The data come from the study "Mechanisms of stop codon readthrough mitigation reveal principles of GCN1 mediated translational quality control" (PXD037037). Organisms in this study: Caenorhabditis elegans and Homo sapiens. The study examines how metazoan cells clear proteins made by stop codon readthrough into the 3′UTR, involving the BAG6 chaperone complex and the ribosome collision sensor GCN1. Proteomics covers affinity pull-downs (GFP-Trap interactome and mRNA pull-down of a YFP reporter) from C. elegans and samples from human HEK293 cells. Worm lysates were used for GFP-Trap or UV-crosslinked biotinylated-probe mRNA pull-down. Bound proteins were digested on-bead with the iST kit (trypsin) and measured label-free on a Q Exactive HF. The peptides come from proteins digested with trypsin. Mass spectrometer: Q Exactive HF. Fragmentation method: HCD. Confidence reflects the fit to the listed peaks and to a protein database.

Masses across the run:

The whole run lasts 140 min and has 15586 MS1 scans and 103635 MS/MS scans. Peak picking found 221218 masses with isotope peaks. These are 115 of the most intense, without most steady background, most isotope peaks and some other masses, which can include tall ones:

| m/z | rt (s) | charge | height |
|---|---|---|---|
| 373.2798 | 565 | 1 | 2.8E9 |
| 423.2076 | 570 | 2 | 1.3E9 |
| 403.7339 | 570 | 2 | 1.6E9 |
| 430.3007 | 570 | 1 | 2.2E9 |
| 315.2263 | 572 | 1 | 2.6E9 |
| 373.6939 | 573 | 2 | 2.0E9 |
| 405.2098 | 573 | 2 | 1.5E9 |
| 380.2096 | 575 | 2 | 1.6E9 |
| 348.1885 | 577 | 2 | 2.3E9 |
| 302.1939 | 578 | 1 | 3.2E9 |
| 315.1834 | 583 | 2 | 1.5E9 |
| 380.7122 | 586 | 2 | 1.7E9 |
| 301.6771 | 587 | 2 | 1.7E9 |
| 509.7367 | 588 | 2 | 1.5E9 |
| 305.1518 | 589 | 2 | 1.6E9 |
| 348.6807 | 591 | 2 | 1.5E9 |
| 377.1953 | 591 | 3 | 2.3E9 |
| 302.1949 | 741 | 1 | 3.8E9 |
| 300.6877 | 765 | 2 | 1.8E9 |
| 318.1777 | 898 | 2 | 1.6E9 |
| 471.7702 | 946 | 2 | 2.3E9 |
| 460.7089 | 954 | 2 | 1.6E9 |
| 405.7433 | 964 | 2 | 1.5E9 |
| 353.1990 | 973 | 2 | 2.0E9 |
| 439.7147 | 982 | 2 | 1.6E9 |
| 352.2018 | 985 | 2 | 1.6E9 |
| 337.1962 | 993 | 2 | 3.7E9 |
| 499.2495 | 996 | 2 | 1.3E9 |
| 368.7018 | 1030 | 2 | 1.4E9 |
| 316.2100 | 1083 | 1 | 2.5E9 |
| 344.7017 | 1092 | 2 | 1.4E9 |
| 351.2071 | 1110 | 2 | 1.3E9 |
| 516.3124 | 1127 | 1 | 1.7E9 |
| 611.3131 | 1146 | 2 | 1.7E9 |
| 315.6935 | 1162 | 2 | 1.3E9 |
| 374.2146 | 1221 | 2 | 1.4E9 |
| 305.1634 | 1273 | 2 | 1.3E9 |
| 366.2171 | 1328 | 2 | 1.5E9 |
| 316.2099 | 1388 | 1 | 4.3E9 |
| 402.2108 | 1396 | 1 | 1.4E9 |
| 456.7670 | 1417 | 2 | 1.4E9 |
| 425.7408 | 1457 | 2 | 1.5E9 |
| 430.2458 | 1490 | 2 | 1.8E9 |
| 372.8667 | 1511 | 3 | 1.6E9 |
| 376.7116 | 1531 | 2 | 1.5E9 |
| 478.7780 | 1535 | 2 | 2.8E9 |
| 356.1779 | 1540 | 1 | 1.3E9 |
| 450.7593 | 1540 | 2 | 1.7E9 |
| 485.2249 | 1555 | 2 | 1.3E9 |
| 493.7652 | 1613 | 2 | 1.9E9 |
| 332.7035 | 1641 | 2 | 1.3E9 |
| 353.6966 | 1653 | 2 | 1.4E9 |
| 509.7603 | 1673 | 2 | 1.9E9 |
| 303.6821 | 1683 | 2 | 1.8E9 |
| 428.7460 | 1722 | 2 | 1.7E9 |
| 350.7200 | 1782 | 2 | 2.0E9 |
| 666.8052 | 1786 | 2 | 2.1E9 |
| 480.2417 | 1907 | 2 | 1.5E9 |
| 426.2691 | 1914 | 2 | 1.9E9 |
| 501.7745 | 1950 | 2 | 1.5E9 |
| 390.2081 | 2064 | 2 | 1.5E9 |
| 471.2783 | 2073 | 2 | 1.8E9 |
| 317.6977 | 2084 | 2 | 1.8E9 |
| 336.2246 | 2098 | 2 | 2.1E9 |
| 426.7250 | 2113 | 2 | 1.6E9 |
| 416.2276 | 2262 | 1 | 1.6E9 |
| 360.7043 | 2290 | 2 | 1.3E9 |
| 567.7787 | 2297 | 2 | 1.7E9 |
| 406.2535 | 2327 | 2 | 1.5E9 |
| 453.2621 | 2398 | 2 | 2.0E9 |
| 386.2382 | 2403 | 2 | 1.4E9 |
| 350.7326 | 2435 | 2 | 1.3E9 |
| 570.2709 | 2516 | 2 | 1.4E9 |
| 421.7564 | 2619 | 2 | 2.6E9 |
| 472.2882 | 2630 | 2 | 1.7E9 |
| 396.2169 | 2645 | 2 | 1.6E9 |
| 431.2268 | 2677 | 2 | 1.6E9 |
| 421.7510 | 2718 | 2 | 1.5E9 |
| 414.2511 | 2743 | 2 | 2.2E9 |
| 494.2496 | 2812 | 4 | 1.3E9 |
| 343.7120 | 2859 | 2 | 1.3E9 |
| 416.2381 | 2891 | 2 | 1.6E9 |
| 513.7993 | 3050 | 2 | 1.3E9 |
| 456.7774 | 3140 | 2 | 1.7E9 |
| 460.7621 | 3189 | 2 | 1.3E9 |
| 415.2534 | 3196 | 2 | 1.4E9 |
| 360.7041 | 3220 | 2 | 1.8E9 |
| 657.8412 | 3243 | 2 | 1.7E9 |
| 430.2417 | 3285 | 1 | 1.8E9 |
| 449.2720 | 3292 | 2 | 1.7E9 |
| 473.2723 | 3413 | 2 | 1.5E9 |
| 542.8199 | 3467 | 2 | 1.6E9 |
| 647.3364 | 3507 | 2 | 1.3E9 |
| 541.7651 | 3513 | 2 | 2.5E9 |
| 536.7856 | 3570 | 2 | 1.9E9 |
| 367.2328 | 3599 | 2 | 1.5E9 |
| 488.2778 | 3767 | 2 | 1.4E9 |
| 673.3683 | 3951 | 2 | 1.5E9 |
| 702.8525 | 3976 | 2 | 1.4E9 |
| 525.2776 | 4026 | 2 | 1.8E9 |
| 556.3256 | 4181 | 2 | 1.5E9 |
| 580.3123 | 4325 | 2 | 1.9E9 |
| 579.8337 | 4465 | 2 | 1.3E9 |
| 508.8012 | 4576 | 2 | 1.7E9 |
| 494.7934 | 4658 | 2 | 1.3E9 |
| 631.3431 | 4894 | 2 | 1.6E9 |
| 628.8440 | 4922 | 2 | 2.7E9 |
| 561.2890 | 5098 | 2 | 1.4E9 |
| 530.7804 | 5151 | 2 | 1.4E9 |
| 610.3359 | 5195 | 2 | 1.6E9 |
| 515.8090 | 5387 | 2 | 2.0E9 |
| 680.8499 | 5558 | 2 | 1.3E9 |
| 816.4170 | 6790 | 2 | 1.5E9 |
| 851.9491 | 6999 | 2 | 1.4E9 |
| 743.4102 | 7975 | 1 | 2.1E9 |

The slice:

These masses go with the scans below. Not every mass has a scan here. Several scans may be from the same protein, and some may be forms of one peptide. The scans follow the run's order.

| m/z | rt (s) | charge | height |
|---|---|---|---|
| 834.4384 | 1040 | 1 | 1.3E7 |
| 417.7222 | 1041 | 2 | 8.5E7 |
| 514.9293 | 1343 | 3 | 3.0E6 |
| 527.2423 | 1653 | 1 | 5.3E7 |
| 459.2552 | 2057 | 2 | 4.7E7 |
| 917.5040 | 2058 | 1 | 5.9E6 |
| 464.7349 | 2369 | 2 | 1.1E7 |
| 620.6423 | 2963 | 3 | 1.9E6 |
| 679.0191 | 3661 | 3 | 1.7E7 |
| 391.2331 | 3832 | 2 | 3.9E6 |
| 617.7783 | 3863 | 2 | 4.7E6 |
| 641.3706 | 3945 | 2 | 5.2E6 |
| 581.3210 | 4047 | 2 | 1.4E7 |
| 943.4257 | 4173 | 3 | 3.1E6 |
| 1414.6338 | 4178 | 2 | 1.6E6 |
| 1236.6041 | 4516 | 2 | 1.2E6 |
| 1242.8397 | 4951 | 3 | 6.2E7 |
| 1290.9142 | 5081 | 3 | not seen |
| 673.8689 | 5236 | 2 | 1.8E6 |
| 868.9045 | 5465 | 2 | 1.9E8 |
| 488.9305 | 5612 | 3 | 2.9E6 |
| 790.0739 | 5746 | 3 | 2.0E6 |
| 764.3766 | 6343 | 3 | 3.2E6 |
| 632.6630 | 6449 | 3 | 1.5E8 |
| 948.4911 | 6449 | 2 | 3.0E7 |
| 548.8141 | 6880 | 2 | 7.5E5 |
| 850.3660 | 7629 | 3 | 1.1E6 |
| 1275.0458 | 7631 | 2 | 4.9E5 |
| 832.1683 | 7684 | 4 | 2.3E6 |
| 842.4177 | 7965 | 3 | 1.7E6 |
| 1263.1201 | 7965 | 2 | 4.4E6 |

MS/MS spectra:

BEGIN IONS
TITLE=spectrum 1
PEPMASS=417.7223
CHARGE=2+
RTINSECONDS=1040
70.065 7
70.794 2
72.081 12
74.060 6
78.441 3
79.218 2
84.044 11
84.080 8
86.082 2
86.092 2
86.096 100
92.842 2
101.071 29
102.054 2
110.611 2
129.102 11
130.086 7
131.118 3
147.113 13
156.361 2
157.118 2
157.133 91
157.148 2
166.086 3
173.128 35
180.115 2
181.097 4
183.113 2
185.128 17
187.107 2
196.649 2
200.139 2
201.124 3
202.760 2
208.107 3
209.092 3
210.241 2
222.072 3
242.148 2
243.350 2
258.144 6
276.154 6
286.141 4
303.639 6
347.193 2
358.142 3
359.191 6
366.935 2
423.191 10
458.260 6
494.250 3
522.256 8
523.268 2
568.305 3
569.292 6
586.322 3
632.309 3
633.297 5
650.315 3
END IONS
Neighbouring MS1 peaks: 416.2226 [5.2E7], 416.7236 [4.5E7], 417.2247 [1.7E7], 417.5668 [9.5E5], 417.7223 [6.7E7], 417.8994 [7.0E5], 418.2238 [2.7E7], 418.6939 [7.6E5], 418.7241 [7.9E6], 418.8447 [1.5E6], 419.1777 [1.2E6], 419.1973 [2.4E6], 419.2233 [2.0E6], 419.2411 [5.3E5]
Sequence: ALQVM[+15.9949]EK
Confidence in the match: confident, 99%
Assignments: 147.113 -> y1, 276.154 -> y2, 423.191 -> y3, 522.256 -> y4, 650.315 -> y5, 185.128 -> b2, 129.102 -> y1-H2O, 130.086 -> y1-NH3, 258.144 -> y2-H2O, 359.191 -> y3-CH4SO, 458.260 -> y4-CH4SO, 586.322 -> y5-CH4SO, 632.309 -> y5-H2O, 157.133 -> a2, 242.148 -> int LQ, 72.081 -> imm V, 84.044 -> imm E-H2O, 84.080 -> imm K-NH3, 86.096 -> imm L/I, 101.071 -> imm Q, 102.054 -> imm E

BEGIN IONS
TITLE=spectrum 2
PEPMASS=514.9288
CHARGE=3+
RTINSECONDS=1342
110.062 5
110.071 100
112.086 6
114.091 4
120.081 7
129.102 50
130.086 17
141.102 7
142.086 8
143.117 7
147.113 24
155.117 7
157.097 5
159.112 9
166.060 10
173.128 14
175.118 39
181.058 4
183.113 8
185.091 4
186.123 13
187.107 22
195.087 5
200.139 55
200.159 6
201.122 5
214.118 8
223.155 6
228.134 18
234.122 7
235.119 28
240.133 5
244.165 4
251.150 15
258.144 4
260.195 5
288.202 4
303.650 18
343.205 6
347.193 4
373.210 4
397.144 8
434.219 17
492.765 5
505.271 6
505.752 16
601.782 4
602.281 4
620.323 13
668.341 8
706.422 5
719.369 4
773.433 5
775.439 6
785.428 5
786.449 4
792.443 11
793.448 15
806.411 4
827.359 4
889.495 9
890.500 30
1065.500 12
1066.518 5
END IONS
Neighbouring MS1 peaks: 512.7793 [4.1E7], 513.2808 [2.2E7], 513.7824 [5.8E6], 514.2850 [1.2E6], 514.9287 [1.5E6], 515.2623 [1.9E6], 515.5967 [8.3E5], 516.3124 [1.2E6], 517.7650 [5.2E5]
Sequence: NIIHGSDSVK[+58.0055]SAEK
Confidence in the match: leaning, 75%
Assignments: 147.113 -> y1, 347.193 -> y3, 434.219 -> y4, 620.323 -> y5, 806.411 -> y7, 1065.500 -> y10, 601.782 -> y11(2+), 228.134 -> b2, 129.102 -> y1-H2O, 130.086 -> y1-NH3, 258.144 -> y2-H2O, 200.139 -> a2, 397.144 -> int HGSD, 110.071 -> imm H, 602.281 -> y11(2+)+i

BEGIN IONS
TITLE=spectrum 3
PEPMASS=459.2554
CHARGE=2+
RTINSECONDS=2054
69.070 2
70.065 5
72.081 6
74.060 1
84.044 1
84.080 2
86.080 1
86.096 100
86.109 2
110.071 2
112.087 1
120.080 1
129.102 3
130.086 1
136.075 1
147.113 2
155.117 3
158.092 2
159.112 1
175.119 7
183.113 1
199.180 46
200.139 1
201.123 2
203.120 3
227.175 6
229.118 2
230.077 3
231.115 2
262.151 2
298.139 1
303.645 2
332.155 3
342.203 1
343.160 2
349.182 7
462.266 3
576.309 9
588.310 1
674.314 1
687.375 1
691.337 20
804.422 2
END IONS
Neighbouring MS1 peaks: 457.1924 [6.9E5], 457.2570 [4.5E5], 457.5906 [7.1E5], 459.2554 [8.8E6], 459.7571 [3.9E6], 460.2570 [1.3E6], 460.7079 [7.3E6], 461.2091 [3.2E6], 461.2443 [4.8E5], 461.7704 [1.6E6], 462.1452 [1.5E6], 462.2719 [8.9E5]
Sequence: LIDNISSR
Confidence in the match: confident, 99%
Assignments: 175.119 -> y1, 262.151 -> y2, 349.182 -> y3, 462.266 -> y4, 576.309 -> y5, 691.337 -> y6, 804.422 -> y7, 227.175 -> b2, 342.203 -> b3, 158.092 -> y1-NH3, 332.155 -> y3-NH3, 674.314 -> y6-NH3, 199.180 -> a2, 183.113 -> int IS-H2O, 201.123 -> int IS, 229.118 -> int ID, 230.077 -> int DN, 343.160 -> int IDN, 86.096 -> imm L/I, 112.087 -> imm R-NH3

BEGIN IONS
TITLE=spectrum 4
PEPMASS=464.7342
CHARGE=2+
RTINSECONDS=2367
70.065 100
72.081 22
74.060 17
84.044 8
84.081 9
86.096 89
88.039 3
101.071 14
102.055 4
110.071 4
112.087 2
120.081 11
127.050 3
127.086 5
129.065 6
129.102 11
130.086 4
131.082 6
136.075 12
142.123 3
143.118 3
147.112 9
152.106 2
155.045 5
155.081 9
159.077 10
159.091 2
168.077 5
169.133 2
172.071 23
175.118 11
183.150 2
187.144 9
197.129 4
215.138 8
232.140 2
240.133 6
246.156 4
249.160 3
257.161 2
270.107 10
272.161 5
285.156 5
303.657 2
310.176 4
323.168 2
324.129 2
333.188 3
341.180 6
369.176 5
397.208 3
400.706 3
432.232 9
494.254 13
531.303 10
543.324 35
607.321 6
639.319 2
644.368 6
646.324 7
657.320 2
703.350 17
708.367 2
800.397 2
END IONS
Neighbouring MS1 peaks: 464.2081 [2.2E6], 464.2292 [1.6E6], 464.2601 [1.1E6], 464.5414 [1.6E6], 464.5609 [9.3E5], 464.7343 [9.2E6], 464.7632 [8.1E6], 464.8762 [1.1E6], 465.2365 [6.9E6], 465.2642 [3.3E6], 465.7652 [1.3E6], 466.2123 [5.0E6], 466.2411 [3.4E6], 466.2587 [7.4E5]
Sequence: GAPGDVWAR
Confidence in the match: confident, 99%
Assignments: 175.118 -> y1, 246.156 -> y2, 432.232 -> y3, 531.303 -> y4, 646.324 -> y5, 703.350 -> y6, 800.397 -> y7, 400.706 -> y7(2+), 129.065 -> b2, 101.071 -> a2, 270.107 -> int PGD, 369.176 -> int PGDV, 70.065 -> imm P, 72.081 -> imm V, 88.039 -> imm D, 112.087 -> imm R-NH3, 159.091 -> imm W

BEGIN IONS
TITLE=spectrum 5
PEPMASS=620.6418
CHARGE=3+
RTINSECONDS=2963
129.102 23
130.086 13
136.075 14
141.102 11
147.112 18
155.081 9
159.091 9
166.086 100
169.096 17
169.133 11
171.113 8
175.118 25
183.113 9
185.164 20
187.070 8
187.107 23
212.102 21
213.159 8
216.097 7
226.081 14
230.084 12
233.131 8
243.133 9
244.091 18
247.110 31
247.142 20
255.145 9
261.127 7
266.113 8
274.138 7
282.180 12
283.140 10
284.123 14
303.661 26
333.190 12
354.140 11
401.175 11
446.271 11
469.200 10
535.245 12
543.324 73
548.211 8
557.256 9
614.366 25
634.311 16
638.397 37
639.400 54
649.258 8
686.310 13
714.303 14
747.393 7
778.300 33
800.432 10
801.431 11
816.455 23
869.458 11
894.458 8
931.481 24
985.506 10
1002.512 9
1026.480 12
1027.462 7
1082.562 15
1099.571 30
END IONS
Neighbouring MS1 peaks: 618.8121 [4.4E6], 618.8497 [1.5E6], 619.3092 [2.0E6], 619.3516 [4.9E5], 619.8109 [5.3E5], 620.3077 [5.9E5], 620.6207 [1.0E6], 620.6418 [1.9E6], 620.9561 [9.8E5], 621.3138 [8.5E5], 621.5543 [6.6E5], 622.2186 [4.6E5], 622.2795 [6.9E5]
Sequence: VM[+15.9949]LGETNPADSK[+58.0055]PGTIR
Confidence in the match: leaning, 75%
Assignments: 175.118 -> y1, 446.271 -> y4, 543.324 -> y5, 816.455 -> y7, 931.481 -> y8, 1002.512 -> y9, 1099.571 -> y10, 247.110 -> b2, 183.113 -> b2-CH4SO, 283.140 -> int NPA, 284.123 -> int PAD, 557.256 -> int PADSK[+58.0055]

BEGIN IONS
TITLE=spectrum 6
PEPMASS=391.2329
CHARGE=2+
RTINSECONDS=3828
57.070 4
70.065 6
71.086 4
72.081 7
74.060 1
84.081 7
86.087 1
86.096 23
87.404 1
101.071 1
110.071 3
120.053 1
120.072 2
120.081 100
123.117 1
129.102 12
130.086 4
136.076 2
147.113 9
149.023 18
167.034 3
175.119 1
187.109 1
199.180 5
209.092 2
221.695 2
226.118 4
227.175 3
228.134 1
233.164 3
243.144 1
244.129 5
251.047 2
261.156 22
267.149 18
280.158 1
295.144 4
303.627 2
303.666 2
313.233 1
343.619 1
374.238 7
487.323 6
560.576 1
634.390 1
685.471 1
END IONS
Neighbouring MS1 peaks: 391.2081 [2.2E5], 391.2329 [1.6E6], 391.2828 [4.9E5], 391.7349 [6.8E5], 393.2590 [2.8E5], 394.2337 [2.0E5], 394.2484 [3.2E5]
Sequence: FLIFGGK
Confidence in the match: leaning, 80%
Assignments: 147.113 -> y1, 634.390 -> y6, 261.156 -> b2, 374.238 -> b3, 129.102 -> y1-H2O, 130.086 -> y1-NH3, 187.109 -> y2-NH3, 243.144 -> y3-H2O, 244.129 -> y3-NH3, 233.164 -> a2, 199.180 -> int LI-CO, 227.175 -> int LI, 84.081 -> imm K-NH3, 86.096 -> imm L/I, 120.081 -> imm F

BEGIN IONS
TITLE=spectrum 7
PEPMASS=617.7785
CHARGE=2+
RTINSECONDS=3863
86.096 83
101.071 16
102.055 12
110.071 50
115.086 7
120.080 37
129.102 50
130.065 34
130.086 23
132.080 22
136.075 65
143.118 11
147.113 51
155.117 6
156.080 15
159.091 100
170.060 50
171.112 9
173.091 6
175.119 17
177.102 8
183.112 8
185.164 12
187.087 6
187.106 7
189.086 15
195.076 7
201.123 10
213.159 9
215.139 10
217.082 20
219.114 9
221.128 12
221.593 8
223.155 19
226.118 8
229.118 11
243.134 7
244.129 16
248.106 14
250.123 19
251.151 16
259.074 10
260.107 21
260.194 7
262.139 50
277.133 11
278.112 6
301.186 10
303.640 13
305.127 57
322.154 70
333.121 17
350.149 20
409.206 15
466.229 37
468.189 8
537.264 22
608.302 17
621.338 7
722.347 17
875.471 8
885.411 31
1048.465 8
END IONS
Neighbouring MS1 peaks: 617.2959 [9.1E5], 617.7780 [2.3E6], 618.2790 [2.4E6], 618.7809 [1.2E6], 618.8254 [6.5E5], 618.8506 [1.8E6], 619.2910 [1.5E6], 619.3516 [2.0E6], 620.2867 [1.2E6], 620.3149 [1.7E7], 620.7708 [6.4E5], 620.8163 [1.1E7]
Sequence: WYYNAAGFN[+0.9840]K
Confidence in the match: confident, 99%
Assignments: 147.113 -> y1, 262.139 -> y2, 409.206 -> y3, 466.229 -> y4, 537.264 -> y5, 608.302 -> y6, 722.347 -> y7, 885.411 -> y8, 1048.465 -> y9, 350.149 -> b2, 129.102 -> y1-H2O, 130.086 -> y1-NH3, 244.129 -> y2-H2O, 322.154 -> a2, 278.112 -> int YN, 120.080 -> imm F, 136.075 -> imm Y, 159.091 -> imm W

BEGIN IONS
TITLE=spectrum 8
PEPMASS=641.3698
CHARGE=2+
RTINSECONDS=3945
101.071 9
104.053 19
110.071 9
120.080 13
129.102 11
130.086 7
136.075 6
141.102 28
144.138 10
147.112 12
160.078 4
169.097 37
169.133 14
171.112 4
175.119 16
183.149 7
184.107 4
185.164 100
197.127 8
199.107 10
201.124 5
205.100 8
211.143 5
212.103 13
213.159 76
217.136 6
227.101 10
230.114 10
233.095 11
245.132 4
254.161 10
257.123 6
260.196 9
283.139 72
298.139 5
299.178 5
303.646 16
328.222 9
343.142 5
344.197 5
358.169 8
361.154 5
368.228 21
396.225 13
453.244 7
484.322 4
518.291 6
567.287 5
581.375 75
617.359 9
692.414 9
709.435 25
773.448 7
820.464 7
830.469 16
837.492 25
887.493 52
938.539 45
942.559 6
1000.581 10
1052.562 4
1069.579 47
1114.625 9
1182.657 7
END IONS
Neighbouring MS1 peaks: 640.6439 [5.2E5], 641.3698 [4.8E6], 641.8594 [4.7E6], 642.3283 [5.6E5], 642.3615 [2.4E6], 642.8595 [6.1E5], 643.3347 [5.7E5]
Sequence: VLMTQQPRPVL
Confidence in the match: confident, 99%
Assignments: 328.222 -> y3, 484.322 -> y4, 581.375 -> y5, 709.435 -> y6, 837.492 -> y7, 938.539 -> y8, 1069.579 -> y9, 1182.657 -> y10, 213.159 -> b2, 344.197 -> b3, 820.464 -> y7-NH3, 1052.562 -> y9-NH3, 185.164 -> a2, 169.133 -> int PV-CO, 197.127 -> int PV, 205.100 -> int MT-CO, 212.103 -> int TQ-H2O, 217.136 -> int LM-CO, 230.114 -> int TQ, 233.095 -> int MT, 245.132 -> int LM, 254.161 -> int PR, 257.123 -> int QQ, 343.142 -> int MTQ-H2O, 358.169 -> int TQQ, 361.154 -> int MTQ, 101.071 -> imm Q, 104.053 -> imm M

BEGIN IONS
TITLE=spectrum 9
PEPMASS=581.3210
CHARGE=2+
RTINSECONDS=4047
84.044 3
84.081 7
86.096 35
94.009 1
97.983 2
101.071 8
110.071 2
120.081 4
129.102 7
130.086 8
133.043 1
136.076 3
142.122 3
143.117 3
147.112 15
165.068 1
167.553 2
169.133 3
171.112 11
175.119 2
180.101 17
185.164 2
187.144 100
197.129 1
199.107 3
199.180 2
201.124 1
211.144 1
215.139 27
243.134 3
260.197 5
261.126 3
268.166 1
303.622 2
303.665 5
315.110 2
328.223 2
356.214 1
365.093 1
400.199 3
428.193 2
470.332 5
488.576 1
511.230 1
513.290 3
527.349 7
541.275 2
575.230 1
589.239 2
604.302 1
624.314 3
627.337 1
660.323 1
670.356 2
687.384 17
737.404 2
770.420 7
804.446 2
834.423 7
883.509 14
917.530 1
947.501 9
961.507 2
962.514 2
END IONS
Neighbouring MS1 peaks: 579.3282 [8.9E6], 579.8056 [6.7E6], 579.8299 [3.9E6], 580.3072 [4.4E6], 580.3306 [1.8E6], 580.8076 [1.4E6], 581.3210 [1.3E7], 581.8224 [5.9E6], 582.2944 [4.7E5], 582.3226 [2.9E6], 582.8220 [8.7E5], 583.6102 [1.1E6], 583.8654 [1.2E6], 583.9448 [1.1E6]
Sequence: TILM[+15.9949]C[+57.0215]GPLIK
Confidence in the match: confident, 99%
Assignments: 147.112 -> y1, 260.197 -> y2, 470.332 -> y4, 527.349 -> y5, 687.384 -> y6, 834.423 -> y7, 947.501 -> y8, 215.139 -> b2, 328.223 -> b3, 129.102 -> y1-H2O, 130.086 -> y1-NH3, 670.356 -> y6-NH3, 770.420 -> y7-CH4SO, 883.509 -> y8-CH4SO, 197.129 -> b2-H2O, 187.144 -> a2, 211.144 -> int PL, 261.126 -> int LM[+15.9949], 268.166 -> int GPL, 315.110 -> int C[+57.0215]GP, 365.093 -> int M[+15.9949]C[+57.0215]G, 428.193 -> int C[+57.0215]GPL, 84.081 -> imm K-NH3, 86.096 -> imm L/I, 133.043 -> imm C(cam)

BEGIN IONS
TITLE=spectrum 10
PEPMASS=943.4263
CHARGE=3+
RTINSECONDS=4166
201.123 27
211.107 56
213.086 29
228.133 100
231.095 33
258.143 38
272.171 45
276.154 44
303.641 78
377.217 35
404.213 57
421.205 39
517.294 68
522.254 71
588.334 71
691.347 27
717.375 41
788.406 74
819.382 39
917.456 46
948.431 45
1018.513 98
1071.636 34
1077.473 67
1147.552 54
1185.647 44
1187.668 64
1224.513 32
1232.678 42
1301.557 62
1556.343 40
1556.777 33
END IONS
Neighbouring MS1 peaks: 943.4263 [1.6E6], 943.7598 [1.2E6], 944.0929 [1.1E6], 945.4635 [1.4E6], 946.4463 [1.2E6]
Sequence: VQPPPETPAEEEM[+15.9949]ETETEAEALQEK
Confidence in the match: fairly confident, 90%
Assignments: 276.154 -> y2, 404.213 -> y3, 517.294 -> y4, 588.334 -> y5, 717.375 -> y6, 788.406 -> y7, 1018.513 -> y9, 1147.552 -> y10, 228.133 -> b2, 917.456 -> b9, 258.143 -> y2-H2O, 211.107 -> b2-NH3, 213.086 -> int ET-H2O, 231.095 -> int ET, 421.205 -> int PPPE, 522.254 -> int PPPET

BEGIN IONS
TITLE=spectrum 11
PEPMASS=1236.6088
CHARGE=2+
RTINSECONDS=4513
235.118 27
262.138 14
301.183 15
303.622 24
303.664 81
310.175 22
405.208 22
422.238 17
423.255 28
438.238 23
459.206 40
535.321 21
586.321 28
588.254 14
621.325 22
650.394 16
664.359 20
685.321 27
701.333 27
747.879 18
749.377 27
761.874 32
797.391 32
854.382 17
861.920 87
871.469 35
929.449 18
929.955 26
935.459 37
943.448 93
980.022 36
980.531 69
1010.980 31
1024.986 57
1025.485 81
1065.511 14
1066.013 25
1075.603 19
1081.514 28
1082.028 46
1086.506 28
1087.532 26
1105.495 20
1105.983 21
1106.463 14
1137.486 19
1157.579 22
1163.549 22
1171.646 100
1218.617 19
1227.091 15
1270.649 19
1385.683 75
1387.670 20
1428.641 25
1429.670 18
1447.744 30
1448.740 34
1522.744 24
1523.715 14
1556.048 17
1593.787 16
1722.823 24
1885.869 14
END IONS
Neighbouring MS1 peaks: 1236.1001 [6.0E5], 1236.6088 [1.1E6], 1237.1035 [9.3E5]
Sequence: LIDNISSREEIDHAEYYLYK selected as M+1
Confidence in the match: confident, 99%
Assignments: 310.175 -> y2, 423.255 -> y3, 586.321 -> y4, 749.377 -> y5, 1086.506 -> y8, 1065.511 -> y17(2+), 1157.579 -> b10, 1270.649 -> b11, 1385.683 -> b12, 1522.744 -> b13, 761.874 -> b13(2+), 1593.787 -> b14, 797.391 -> b14(2+), 1722.823 -> b15, 861.920 -> b15(2+), 1885.869 -> b16, 943.448 -> b16(2+), 1024.986 -> b17(2+), 1081.514 -> b18(2+), 438.238 -> b4-H2O, 1227.091 -> parent-H2O(2+), 1025.485 -> b17(2+)+i, 1066.013 -> y17(2+)+i

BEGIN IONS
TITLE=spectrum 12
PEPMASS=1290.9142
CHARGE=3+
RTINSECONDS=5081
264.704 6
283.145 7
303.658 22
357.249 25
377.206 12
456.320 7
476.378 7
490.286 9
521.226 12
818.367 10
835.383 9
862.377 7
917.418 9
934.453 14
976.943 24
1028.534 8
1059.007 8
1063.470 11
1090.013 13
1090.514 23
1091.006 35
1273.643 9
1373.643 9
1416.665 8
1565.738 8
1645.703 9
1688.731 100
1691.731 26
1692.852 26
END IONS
Sequence: IN[+0.9840]NLTESDQGEYVC[+57.0215]EISGEGGTSKTNLQFM[+15.9949]GQAFK selected as M+1
Confidence in the match: doubtful, 20%
Competing matches: INN[+0.9840]LTESDQGEYVC[+57.0215]EISGEGGTSKTNLQFM[+15.9949]GQAFK selected as M+1 - doubtful, 10%; INNLTESDQGEYVC[+57.0215]EISGEGGTSKTN[+0.9840]LQFM[+15.9949]GQAFK selected as M+1 - doubtful, 10%
Assignments, assuming the first: 1059.007 -> y20(2+)

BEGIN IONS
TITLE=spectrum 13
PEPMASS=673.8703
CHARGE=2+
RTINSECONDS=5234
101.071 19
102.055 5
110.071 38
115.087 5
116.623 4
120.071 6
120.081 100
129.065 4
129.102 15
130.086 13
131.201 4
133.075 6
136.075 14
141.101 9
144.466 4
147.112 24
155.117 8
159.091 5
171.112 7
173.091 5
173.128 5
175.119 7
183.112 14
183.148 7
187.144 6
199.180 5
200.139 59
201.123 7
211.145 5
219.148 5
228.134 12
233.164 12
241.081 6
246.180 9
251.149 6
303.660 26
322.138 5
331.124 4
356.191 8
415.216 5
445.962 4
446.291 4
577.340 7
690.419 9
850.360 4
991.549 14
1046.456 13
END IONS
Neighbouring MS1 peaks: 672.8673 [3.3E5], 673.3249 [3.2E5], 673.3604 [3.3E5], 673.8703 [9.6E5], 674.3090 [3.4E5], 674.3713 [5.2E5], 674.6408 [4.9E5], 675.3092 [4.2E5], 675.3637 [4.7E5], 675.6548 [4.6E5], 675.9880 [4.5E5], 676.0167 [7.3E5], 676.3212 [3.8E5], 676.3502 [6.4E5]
Sequence: NLQSDVLMTVVK
Confidence in the match: confident, 99%
Assignments: 147.112 -> y1, 246.180 -> y2, 446.291 -> y4, 577.340 -> y5, 690.419 -> y6, 991.549 -> y9, 228.134 -> b2, 356.191 -> b3, 129.102 -> y1-H2O, 130.086 -> y1-NH3, 200.139 -> a2, 331.124 -> int QSD, 415.216 -> int SDVL, 101.071 -> imm Q

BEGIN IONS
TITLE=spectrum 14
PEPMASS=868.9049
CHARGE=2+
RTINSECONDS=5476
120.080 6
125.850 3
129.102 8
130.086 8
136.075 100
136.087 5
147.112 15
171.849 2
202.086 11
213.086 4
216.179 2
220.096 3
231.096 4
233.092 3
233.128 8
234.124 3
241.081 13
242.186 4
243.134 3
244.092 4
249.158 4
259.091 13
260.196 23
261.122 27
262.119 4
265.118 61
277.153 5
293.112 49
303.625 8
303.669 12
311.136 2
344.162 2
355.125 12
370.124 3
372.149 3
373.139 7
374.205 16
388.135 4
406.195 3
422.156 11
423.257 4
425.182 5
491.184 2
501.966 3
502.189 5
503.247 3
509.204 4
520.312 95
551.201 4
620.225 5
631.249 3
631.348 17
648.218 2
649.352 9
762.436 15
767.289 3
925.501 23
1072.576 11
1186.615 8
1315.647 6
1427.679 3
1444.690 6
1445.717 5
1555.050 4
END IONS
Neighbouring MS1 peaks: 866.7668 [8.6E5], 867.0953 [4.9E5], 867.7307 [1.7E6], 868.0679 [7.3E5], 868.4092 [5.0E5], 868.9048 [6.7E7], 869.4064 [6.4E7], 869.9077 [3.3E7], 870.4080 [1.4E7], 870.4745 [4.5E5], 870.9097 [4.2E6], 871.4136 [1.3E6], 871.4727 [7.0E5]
Sequence: YEEENFYLEPYLK
Confidence in the match: confident, 99%
Assignments: 147.112 -> y1, 260.196 -> y2, 423.257 -> y3, 520.312 -> y4, 649.352 -> y5, 762.436 -> y6, 925.501 -> y7, 1072.576 -> y8, 1186.615 -> y9, 1315.647 -> y10, 1444.690 -> y11, 293.112 -> b2, 422.156 -> b3, 551.201 -> b4, 129.102 -> y1-H2O, 130.086 -> y1-NH3, 242.186 -> y2-H2O, 631.348 -> y5-H2O, 1427.679 -> y11-NH3, 648.218 -> b5-NH3, 265.118 -> a2, 231.096 -> int EE-CO, 233.128 -> int PY-CO, 234.124 -> int NF-CO, 241.081 -> int EE-H2O, 243.134 -> int LE, 244.092 -> int EN, 249.158 -> int YL-CO, 259.091 -> int EE, 261.122 -> int PY, 262.119 -> int NF, 277.153 -> int YL, 311.136 -> int FY, 370.124 -> int EEE-H2O, 374.205 -> int PYL, 388.135 -> int EEE, 406.195 -> int YLE, 425.182 -> int NFY, 503.247 -> int YLEP, 120.080 -> imm F, 136.075 -> imm Y

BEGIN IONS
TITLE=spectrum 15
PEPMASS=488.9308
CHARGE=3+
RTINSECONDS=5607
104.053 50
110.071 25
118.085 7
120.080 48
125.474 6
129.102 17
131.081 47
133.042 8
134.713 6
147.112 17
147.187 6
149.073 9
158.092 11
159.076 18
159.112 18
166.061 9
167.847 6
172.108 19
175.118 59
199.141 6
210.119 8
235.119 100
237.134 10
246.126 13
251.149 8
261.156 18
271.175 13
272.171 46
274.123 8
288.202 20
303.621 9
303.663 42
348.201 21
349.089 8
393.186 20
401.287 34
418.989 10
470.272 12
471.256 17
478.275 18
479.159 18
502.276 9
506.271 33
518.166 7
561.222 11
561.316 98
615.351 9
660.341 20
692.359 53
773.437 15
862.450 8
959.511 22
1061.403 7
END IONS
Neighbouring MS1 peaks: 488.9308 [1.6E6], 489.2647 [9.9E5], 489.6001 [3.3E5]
Sequence: SAPHLPGLMC[+57.0215]LLR
Confidence in the match: confident, 99%
Assignments: 175.118 -> y1, 288.202 -> y2, 401.287 -> y3, 561.316 -> y4, 692.359 -> y5, 959.511 -> y8, 159.076 -> b2, 393.186 -> b4, 506.271 -> b5, 660.341 -> b7, 158.092 -> y1-NH3, 271.175 -> y2-NH3, 131.081 -> a2, 478.275 -> a5, 235.119 -> int PH, 246.126 -> int C[+57.0215]L-CO, 251.149 -> int HL, 274.123 -> int C[+57.0215]L, 348.201 -> int PHL, 502.276 -> int PHLPG, 104.053 -> imm M, 110.071 -> imm H, 133.042 -> imm C(cam)

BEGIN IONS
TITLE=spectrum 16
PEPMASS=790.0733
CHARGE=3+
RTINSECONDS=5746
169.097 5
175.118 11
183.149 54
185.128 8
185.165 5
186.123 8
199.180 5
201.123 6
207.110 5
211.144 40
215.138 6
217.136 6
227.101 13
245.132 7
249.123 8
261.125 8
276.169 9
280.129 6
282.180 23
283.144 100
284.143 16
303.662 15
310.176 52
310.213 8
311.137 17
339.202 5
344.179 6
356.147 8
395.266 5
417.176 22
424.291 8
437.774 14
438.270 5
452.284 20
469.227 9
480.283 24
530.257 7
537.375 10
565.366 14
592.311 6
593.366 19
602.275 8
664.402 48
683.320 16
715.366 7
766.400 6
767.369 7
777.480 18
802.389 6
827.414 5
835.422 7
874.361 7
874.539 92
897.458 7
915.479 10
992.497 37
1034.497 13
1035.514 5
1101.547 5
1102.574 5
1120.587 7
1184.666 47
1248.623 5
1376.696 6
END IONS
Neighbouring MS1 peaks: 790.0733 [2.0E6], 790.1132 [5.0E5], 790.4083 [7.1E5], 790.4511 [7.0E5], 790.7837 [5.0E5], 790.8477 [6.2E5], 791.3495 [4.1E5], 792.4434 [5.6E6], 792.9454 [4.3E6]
Sequence: SAEK[+57.0215]EISLWFKPEELVDYK
Confidence in the match: leaning, 70%
Assignments: 310.176 -> y2, 766.400 -> y6, 992.497 -> y8, 1120.587 -> y9, 827.414 -> y13(2+), 602.275 -> b5, 715.366 -> b6, 802.389 -> b7, 915.479 -> b8, 1101.547 -> b9, 1248.623 -> b10, 1376.696 -> b11, 1102.574 -> y9-H2O, 897.458 -> b8-H2O

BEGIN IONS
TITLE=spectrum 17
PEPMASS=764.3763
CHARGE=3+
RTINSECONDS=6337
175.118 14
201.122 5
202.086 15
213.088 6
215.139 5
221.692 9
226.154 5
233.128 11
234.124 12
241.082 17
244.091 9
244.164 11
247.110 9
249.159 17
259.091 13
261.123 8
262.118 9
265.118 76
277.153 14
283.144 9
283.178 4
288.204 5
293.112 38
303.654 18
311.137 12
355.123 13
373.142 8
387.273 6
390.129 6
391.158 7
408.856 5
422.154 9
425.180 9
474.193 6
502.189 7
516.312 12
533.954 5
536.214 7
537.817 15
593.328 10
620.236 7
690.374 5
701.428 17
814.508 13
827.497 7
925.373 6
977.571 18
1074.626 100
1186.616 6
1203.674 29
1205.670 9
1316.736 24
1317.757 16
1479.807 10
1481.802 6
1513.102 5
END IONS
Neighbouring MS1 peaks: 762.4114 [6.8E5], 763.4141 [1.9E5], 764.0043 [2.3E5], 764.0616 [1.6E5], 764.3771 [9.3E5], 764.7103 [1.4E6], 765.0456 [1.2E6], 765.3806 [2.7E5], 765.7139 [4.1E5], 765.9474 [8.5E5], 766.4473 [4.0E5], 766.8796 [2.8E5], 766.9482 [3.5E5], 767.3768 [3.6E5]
Compared with scan 14, the neutral mass is about 554.31 Da heavier. Shared peaks include scan 14's b2 and b3. Shifted by that mass: scan 14's y1 to 701.428 (y5 here), y2 to 814.508 (y6 here), y3 to 977.571 (y7 here), y4 to 1074.626 (y8 here), y5 to 1203.674 (y9 here).
Sequence: YEEENFYLEPYLK[+57.0215]EVIR
Confidence in the match: fairly confident, 90%
Assignments: 175.118 -> y1, 288.204 -> y2, 387.273 -> y3, 516.312 -> y4, 701.428 -> y5, 814.508 -> y6, 977.571 -> y7, 1074.626 -> y8, 537.817 -> y8(2+), 1203.674 -> y9, 1316.736 -> y10, 1479.807 -> y11, 293.112 -> b2, 422.154 -> b3, 593.328 -> y9-H2O(2+), 265.118 -> a2, 233.128 -> int PY-CO, 234.124 -> int NF-CO, 241.082 -> int EE-H2O, 244.091 -> int EN, 249.159 -> int YL-CO, 259.091 -> int EE, 261.123 -> int PY, 262.118 -> int NF, 277.153 -> int YL, 283.144 -> int FY-CO, 311.137 -> int FY, 391.158 -> int ENF, 425.180 -> int NFY

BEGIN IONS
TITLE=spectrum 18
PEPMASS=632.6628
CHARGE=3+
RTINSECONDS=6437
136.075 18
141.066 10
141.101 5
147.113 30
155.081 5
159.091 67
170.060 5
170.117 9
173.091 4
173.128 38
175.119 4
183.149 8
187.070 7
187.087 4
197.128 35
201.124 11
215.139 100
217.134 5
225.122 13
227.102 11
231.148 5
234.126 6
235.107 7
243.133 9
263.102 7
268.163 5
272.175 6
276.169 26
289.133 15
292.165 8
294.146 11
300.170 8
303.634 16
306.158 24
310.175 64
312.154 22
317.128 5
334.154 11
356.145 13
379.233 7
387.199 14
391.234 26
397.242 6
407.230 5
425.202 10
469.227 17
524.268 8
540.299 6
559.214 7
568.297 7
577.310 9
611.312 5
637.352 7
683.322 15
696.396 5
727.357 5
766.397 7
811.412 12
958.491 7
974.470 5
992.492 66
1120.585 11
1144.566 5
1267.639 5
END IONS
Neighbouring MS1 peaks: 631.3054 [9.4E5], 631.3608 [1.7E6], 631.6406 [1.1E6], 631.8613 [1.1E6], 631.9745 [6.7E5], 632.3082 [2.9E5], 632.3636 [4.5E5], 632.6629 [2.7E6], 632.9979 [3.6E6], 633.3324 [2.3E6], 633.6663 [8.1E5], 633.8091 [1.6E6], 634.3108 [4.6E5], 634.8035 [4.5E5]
Sequence: EISLWFKPEELVDYK
Confidence in the match: confident, 99%
Assignments: 147.113 -> y1, 310.175 -> y2, 425.202 -> y3, 524.268 -> y4, 637.352 -> y5, 766.397 -> y6, 992.492 -> y8, 1120.585 -> y9, 1267.639 -> y10, 243.133 -> b2, 292.165 -> y2-H2O, 974.470 -> y8-H2O, 225.122 -> b2-H2O, 312.154 -> b3-H2O, 611.312 -> b5-H2O, 215.139 -> a2, 173.128 -> int IS-CO, 201.124 -> int IS, 227.102 -> int PE, 272.175 -> int LW-CO, 276.169 -> int FK, 300.170 -> int LW, 306.158 -> int WF-CO, 334.154 -> int WF, 356.145 -> int PEE, 387.199 -> int SLW, 469.227 -> int PEEL, 568.297 -> int PEELV, 683.322 -> int PEELVD, 136.075 -> imm Y, 159.091 -> imm W

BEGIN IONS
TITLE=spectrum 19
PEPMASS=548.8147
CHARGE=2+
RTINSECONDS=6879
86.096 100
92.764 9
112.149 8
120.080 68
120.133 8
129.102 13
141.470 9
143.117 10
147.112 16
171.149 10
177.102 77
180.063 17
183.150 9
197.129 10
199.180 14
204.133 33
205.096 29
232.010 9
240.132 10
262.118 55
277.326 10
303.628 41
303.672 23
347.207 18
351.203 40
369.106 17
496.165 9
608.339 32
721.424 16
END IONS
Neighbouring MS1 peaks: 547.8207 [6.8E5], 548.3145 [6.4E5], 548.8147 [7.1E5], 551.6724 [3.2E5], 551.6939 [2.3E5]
Sequence: unassigned

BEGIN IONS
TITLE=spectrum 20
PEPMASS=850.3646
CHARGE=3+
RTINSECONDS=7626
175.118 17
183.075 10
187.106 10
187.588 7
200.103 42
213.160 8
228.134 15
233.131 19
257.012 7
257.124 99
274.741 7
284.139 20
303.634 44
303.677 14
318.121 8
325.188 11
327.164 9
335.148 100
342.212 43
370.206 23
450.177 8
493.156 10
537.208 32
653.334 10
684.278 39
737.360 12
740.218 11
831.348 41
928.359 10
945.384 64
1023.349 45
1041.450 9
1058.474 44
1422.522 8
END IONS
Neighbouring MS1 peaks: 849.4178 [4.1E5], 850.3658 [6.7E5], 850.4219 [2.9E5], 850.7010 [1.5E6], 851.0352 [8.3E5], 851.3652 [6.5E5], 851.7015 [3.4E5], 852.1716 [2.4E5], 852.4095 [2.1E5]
Sequence: AQGLPWSC[+57.0215]TM[+15.9949]EDVLNFFSDC[+57.0215]R
Confidence in the match: confident, 99%
Assignments: 175.118 -> y1, 335.148 -> y2, 450.177 -> y3, 537.208 -> y4, 684.278 -> y5, 831.348 -> y6, 945.384 -> y7, 1058.474 -> y8, 200.103 -> b2, 257.124 -> b3, 370.206 -> b4, 653.334 -> b6, 318.121 -> y2-NH3, 928.359 -> y7-NH3, 1041.450 -> y8-NH3, 183.075 -> b2-NH3, 342.212 -> a4, 213.160 -> int VL, 228.134 -> int LN, 284.139 -> int PW, 493.156 -> int TM[+15.9949]ED

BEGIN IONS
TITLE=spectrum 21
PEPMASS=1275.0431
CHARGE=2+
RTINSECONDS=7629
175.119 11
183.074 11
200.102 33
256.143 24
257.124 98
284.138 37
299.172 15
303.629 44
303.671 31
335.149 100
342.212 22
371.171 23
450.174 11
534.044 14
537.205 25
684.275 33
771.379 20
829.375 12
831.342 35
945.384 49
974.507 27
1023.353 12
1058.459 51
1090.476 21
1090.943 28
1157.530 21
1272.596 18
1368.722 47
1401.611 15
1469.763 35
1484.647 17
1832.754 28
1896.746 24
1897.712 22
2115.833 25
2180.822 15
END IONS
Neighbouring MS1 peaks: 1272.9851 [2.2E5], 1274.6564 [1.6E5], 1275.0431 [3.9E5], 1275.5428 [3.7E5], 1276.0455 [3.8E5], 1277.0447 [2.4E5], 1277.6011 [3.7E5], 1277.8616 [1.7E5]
Same neutral mass as scan 20, in a different charge state and at about the same time. Shared peaks include scan 20's y1, y2, y3, y4, y5, y6, y7 and y8.
Sequence: AQGLPWSC[+57.0215]TM[+15.9949]EDVLNFFSDC[+57.0215]R
Confidence in the match: confident, 99%
Assignments: 175.119 -> y1, 335.149 -> y2, 450.174 -> y3, 537.205 -> y4, 684.275 -> y5, 831.342 -> y6, 945.384 -> y7, 1058.459 -> y8, 1157.530 -> y9, 1401.611 -> y11, 1896.746 -> y15, 200.102 -> b2, 257.124 -> b3, 1484.647 -> y12-CH4SO, 1832.754 -> y15-CH4SO, 183.074 -> b2-NH3, 256.143 -> int PW-CO, 284.138 -> int PW, 299.172 -> int QGL, 371.171 -> int PWS

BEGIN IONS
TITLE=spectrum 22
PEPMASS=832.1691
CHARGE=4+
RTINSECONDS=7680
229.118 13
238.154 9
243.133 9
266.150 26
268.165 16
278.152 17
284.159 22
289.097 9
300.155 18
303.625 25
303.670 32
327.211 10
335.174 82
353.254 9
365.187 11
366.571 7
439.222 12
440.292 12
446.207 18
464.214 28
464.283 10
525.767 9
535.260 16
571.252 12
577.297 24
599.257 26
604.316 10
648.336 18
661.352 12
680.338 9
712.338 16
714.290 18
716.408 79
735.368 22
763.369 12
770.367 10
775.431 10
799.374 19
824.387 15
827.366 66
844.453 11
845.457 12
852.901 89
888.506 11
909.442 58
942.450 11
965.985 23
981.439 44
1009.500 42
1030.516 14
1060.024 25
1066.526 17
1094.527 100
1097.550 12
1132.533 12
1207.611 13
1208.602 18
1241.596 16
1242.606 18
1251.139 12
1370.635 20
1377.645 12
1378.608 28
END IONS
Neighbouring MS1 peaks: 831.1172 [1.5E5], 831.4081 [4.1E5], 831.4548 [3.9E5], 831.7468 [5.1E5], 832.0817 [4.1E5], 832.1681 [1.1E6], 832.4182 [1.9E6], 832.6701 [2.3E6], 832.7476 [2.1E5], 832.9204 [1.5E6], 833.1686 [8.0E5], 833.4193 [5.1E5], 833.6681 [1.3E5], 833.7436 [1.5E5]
Sequence: DISM[+15.9949]NHLPGLLTSLLGLRPEC[+57.0215]EQSALEGMK
Confidence in the match: confident, 99%
Assignments: 278.152 -> y2, 335.174 -> y3, 464.214 -> y4, 577.297 -> y5, 648.336 -> y6, 735.368 -> y7, 1378.608 -> y12, 824.387 -> y14(2+), 852.901 -> y15(2+), 909.442 -> y16(2+), 965.985 -> y17(2+), 1009.500 -> y18(2+), 1060.024 -> y19(2+), 229.118 -> b2, 714.290 -> b6, 827.366 -> b7, 981.439 -> b9, 1094.527 -> b10, 1207.611 -> b11, 604.316 -> b11(2+), 446.207 -> y4-H2O, 763.369 -> b7-CH4SO, 799.374 -> a7, 1066.526 -> a10, 243.133 -> int LE, 268.165 -> int LPG, 300.155 -> int LEG, 327.211 -> int GLR

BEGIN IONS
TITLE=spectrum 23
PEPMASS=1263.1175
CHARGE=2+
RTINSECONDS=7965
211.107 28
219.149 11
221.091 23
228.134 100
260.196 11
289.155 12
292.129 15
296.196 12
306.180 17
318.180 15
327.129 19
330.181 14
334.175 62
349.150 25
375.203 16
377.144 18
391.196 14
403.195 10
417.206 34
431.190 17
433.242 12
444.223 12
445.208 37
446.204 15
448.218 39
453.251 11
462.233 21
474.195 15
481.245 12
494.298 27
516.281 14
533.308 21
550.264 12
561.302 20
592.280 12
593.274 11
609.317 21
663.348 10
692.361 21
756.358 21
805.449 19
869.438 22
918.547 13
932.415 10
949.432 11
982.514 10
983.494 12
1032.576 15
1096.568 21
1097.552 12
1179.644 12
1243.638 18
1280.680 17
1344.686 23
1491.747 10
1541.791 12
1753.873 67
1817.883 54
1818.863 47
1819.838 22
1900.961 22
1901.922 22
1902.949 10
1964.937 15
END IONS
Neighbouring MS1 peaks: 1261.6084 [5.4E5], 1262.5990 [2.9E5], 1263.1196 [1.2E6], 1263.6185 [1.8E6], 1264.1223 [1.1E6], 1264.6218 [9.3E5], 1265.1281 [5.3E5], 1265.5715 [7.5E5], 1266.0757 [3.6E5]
Sequence: VQYGIFPDNFTFNLLM[+15.9949]DSFIK
Confidence in the match: confident, 99%
Assignments: 260.196 -> y2, 494.298 -> y4, 609.317 -> y5, 756.358 -> y6, 869.438 -> y7, 982.514 -> y8, 1096.568 -> y9, 1243.638 -> y10, 1344.686 -> y11, 1491.747 -> y12, 1817.883 -> y15, 1964.937 -> y16, 228.134 -> b2, 391.196 -> b3, 448.218 -> b4, 561.302 -> b5, 692.361 -> y6-CH4SO, 805.449 -> y7-CH4SO, 1032.576 -> y9-CH4SO, 1179.644 -> y10-CH4SO, 1280.680 -> y11-CH4SO, 1541.791 -> y13-CH4SO, 1753.873 -> y15-CH4SO, 211.107 -> b2-NH3, 431.190 -> b4-NH3, 533.308 -> a5, 318.180 -> int GIF, 327.129 -> int PDN, 334.175 -> int YGI, 349.150 -> int QYG, 375.203 -> int FNL, 377.144 -> int DNF, 462.233 -> int QYGI, 474.195 -> int FPDN, 481.245 -> int YGIF

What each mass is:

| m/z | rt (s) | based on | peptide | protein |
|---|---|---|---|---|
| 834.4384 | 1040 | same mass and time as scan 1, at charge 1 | ALQVM[+15.9949]EK | MRPS27 |
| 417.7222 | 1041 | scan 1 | ALQVM[+15.9949]EK | MRPS27 |
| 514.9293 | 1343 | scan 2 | NIIHGSDSVK[+58.0055]SAEK (uncertain) | NME2 (or a close relative), if the peptide is right |
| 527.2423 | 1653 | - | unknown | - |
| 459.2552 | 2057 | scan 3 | LIDNISSR | MRPS27 |
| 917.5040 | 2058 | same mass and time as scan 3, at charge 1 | LIDNISSR | MRPS27 |
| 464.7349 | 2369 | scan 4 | GAPGDVWAR | B3GALT6 |
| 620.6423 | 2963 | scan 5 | VM[+15.9949]LGETNPADSK[+58.0055]PGTIR (uncertain) | NME2 (or a close relative), if the peptide is right |
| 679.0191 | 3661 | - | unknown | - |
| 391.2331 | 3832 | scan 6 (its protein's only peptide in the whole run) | FLIFGGK (uncertain) | GTP-binding protein Rhes (Q1ZXV0), if the peptide is right (rests on one peptide) |
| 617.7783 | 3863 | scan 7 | WYYNAAGFN[+0.9840]K | UQCRB |
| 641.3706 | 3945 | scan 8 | VLMTQQPRPVL | NOP10 |
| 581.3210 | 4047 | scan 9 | TILM[+15.9949]C[+57.0215]GPLIK | PELP1 |
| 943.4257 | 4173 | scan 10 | VQPPPETPAEEEM[+15.9949]ETETEAEALQEK | PELP1 |
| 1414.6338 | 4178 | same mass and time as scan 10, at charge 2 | VQPPPETPAEEEM[+15.9949]ETETEAEALQEK | PELP1 |
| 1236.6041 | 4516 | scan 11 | LIDNISSREEIDHAEYYLYK selected as M+1 | MRPS27 |
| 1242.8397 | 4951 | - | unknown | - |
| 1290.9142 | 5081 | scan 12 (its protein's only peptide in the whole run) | IN[+0.9840]NLTESDQGEYVC[+57.0215]EISGEGGTSKTNLQFM[+15.9949]GQAFK selected as M+1 (only a guess) | TTN, if the peptide is right (rests on one peptide) |
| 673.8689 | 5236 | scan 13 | NLQSDVLMTVVK | DHX36 |
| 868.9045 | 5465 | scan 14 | YEEENFYLEPYLK | UQCRB |
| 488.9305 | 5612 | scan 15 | SAPHLPGLMC[+57.0215]LLR | PELP1 |
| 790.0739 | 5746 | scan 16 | SAEK[+57.0215]EISLWFKPEELVDYK (uncertain) | NME2, if the peptide is right |
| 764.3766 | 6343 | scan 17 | YEEENFYLEPYLK[+57.0215]EVIR | UQCRB |
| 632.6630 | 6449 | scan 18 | EISLWFKPEELVDYK | NME2 |
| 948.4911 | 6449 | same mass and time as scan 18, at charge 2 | EISLWFKPEELVDYK | NME2 |
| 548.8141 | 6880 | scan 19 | unknown | - |
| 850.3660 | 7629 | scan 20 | AQGLPWSC[+57.0215]TM[+15.9949]EDVLNFFSDC[+57.0215]R | GRSF1 |
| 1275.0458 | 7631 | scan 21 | AQGLPWSC[+57.0215]TM[+15.9949]EDVLNFFSDC[+57.0215]R | GRSF1 |
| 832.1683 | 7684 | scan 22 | DISM[+15.9949]NHLPGLLTSLLGLRPEC[+57.0215]EQSALEGMK | PELP1 |
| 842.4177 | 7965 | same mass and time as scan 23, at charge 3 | VQYGIFPDNFTFNLLM[+15.9949]DSFIK | MRPS27 |
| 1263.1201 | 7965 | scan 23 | VQYGIFPDNFTFNLLM[+15.9949]DSFIK | MRPS27 |

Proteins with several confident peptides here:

- Scans 1, 3, 11 and 23: 4 peptides of Small ribosomal subunit protein mS27 (MRPS27, Q92552, Homo sapiens). These scans cover residues 75-94, 133-153 and 259-265 of its 414 residues.
- Scans 7, 14 and 17: 3 peptides of Cytochrome b-c1 complex subunit 7 (UQCRB, P14927, Homo sapiens). These scans cover residues 20-29 and 84-100 of its 111 residues.
- Scans 9, 10, 15 and 22: 4 peptides of Proline-, glutamic acid- and leucine-rich protein 1 (PELP1, Q8IZL8, Homo sapiens). These scans cover residues 62-74, 171-200, 532-541 and 1076-1100 of its 1130 residues.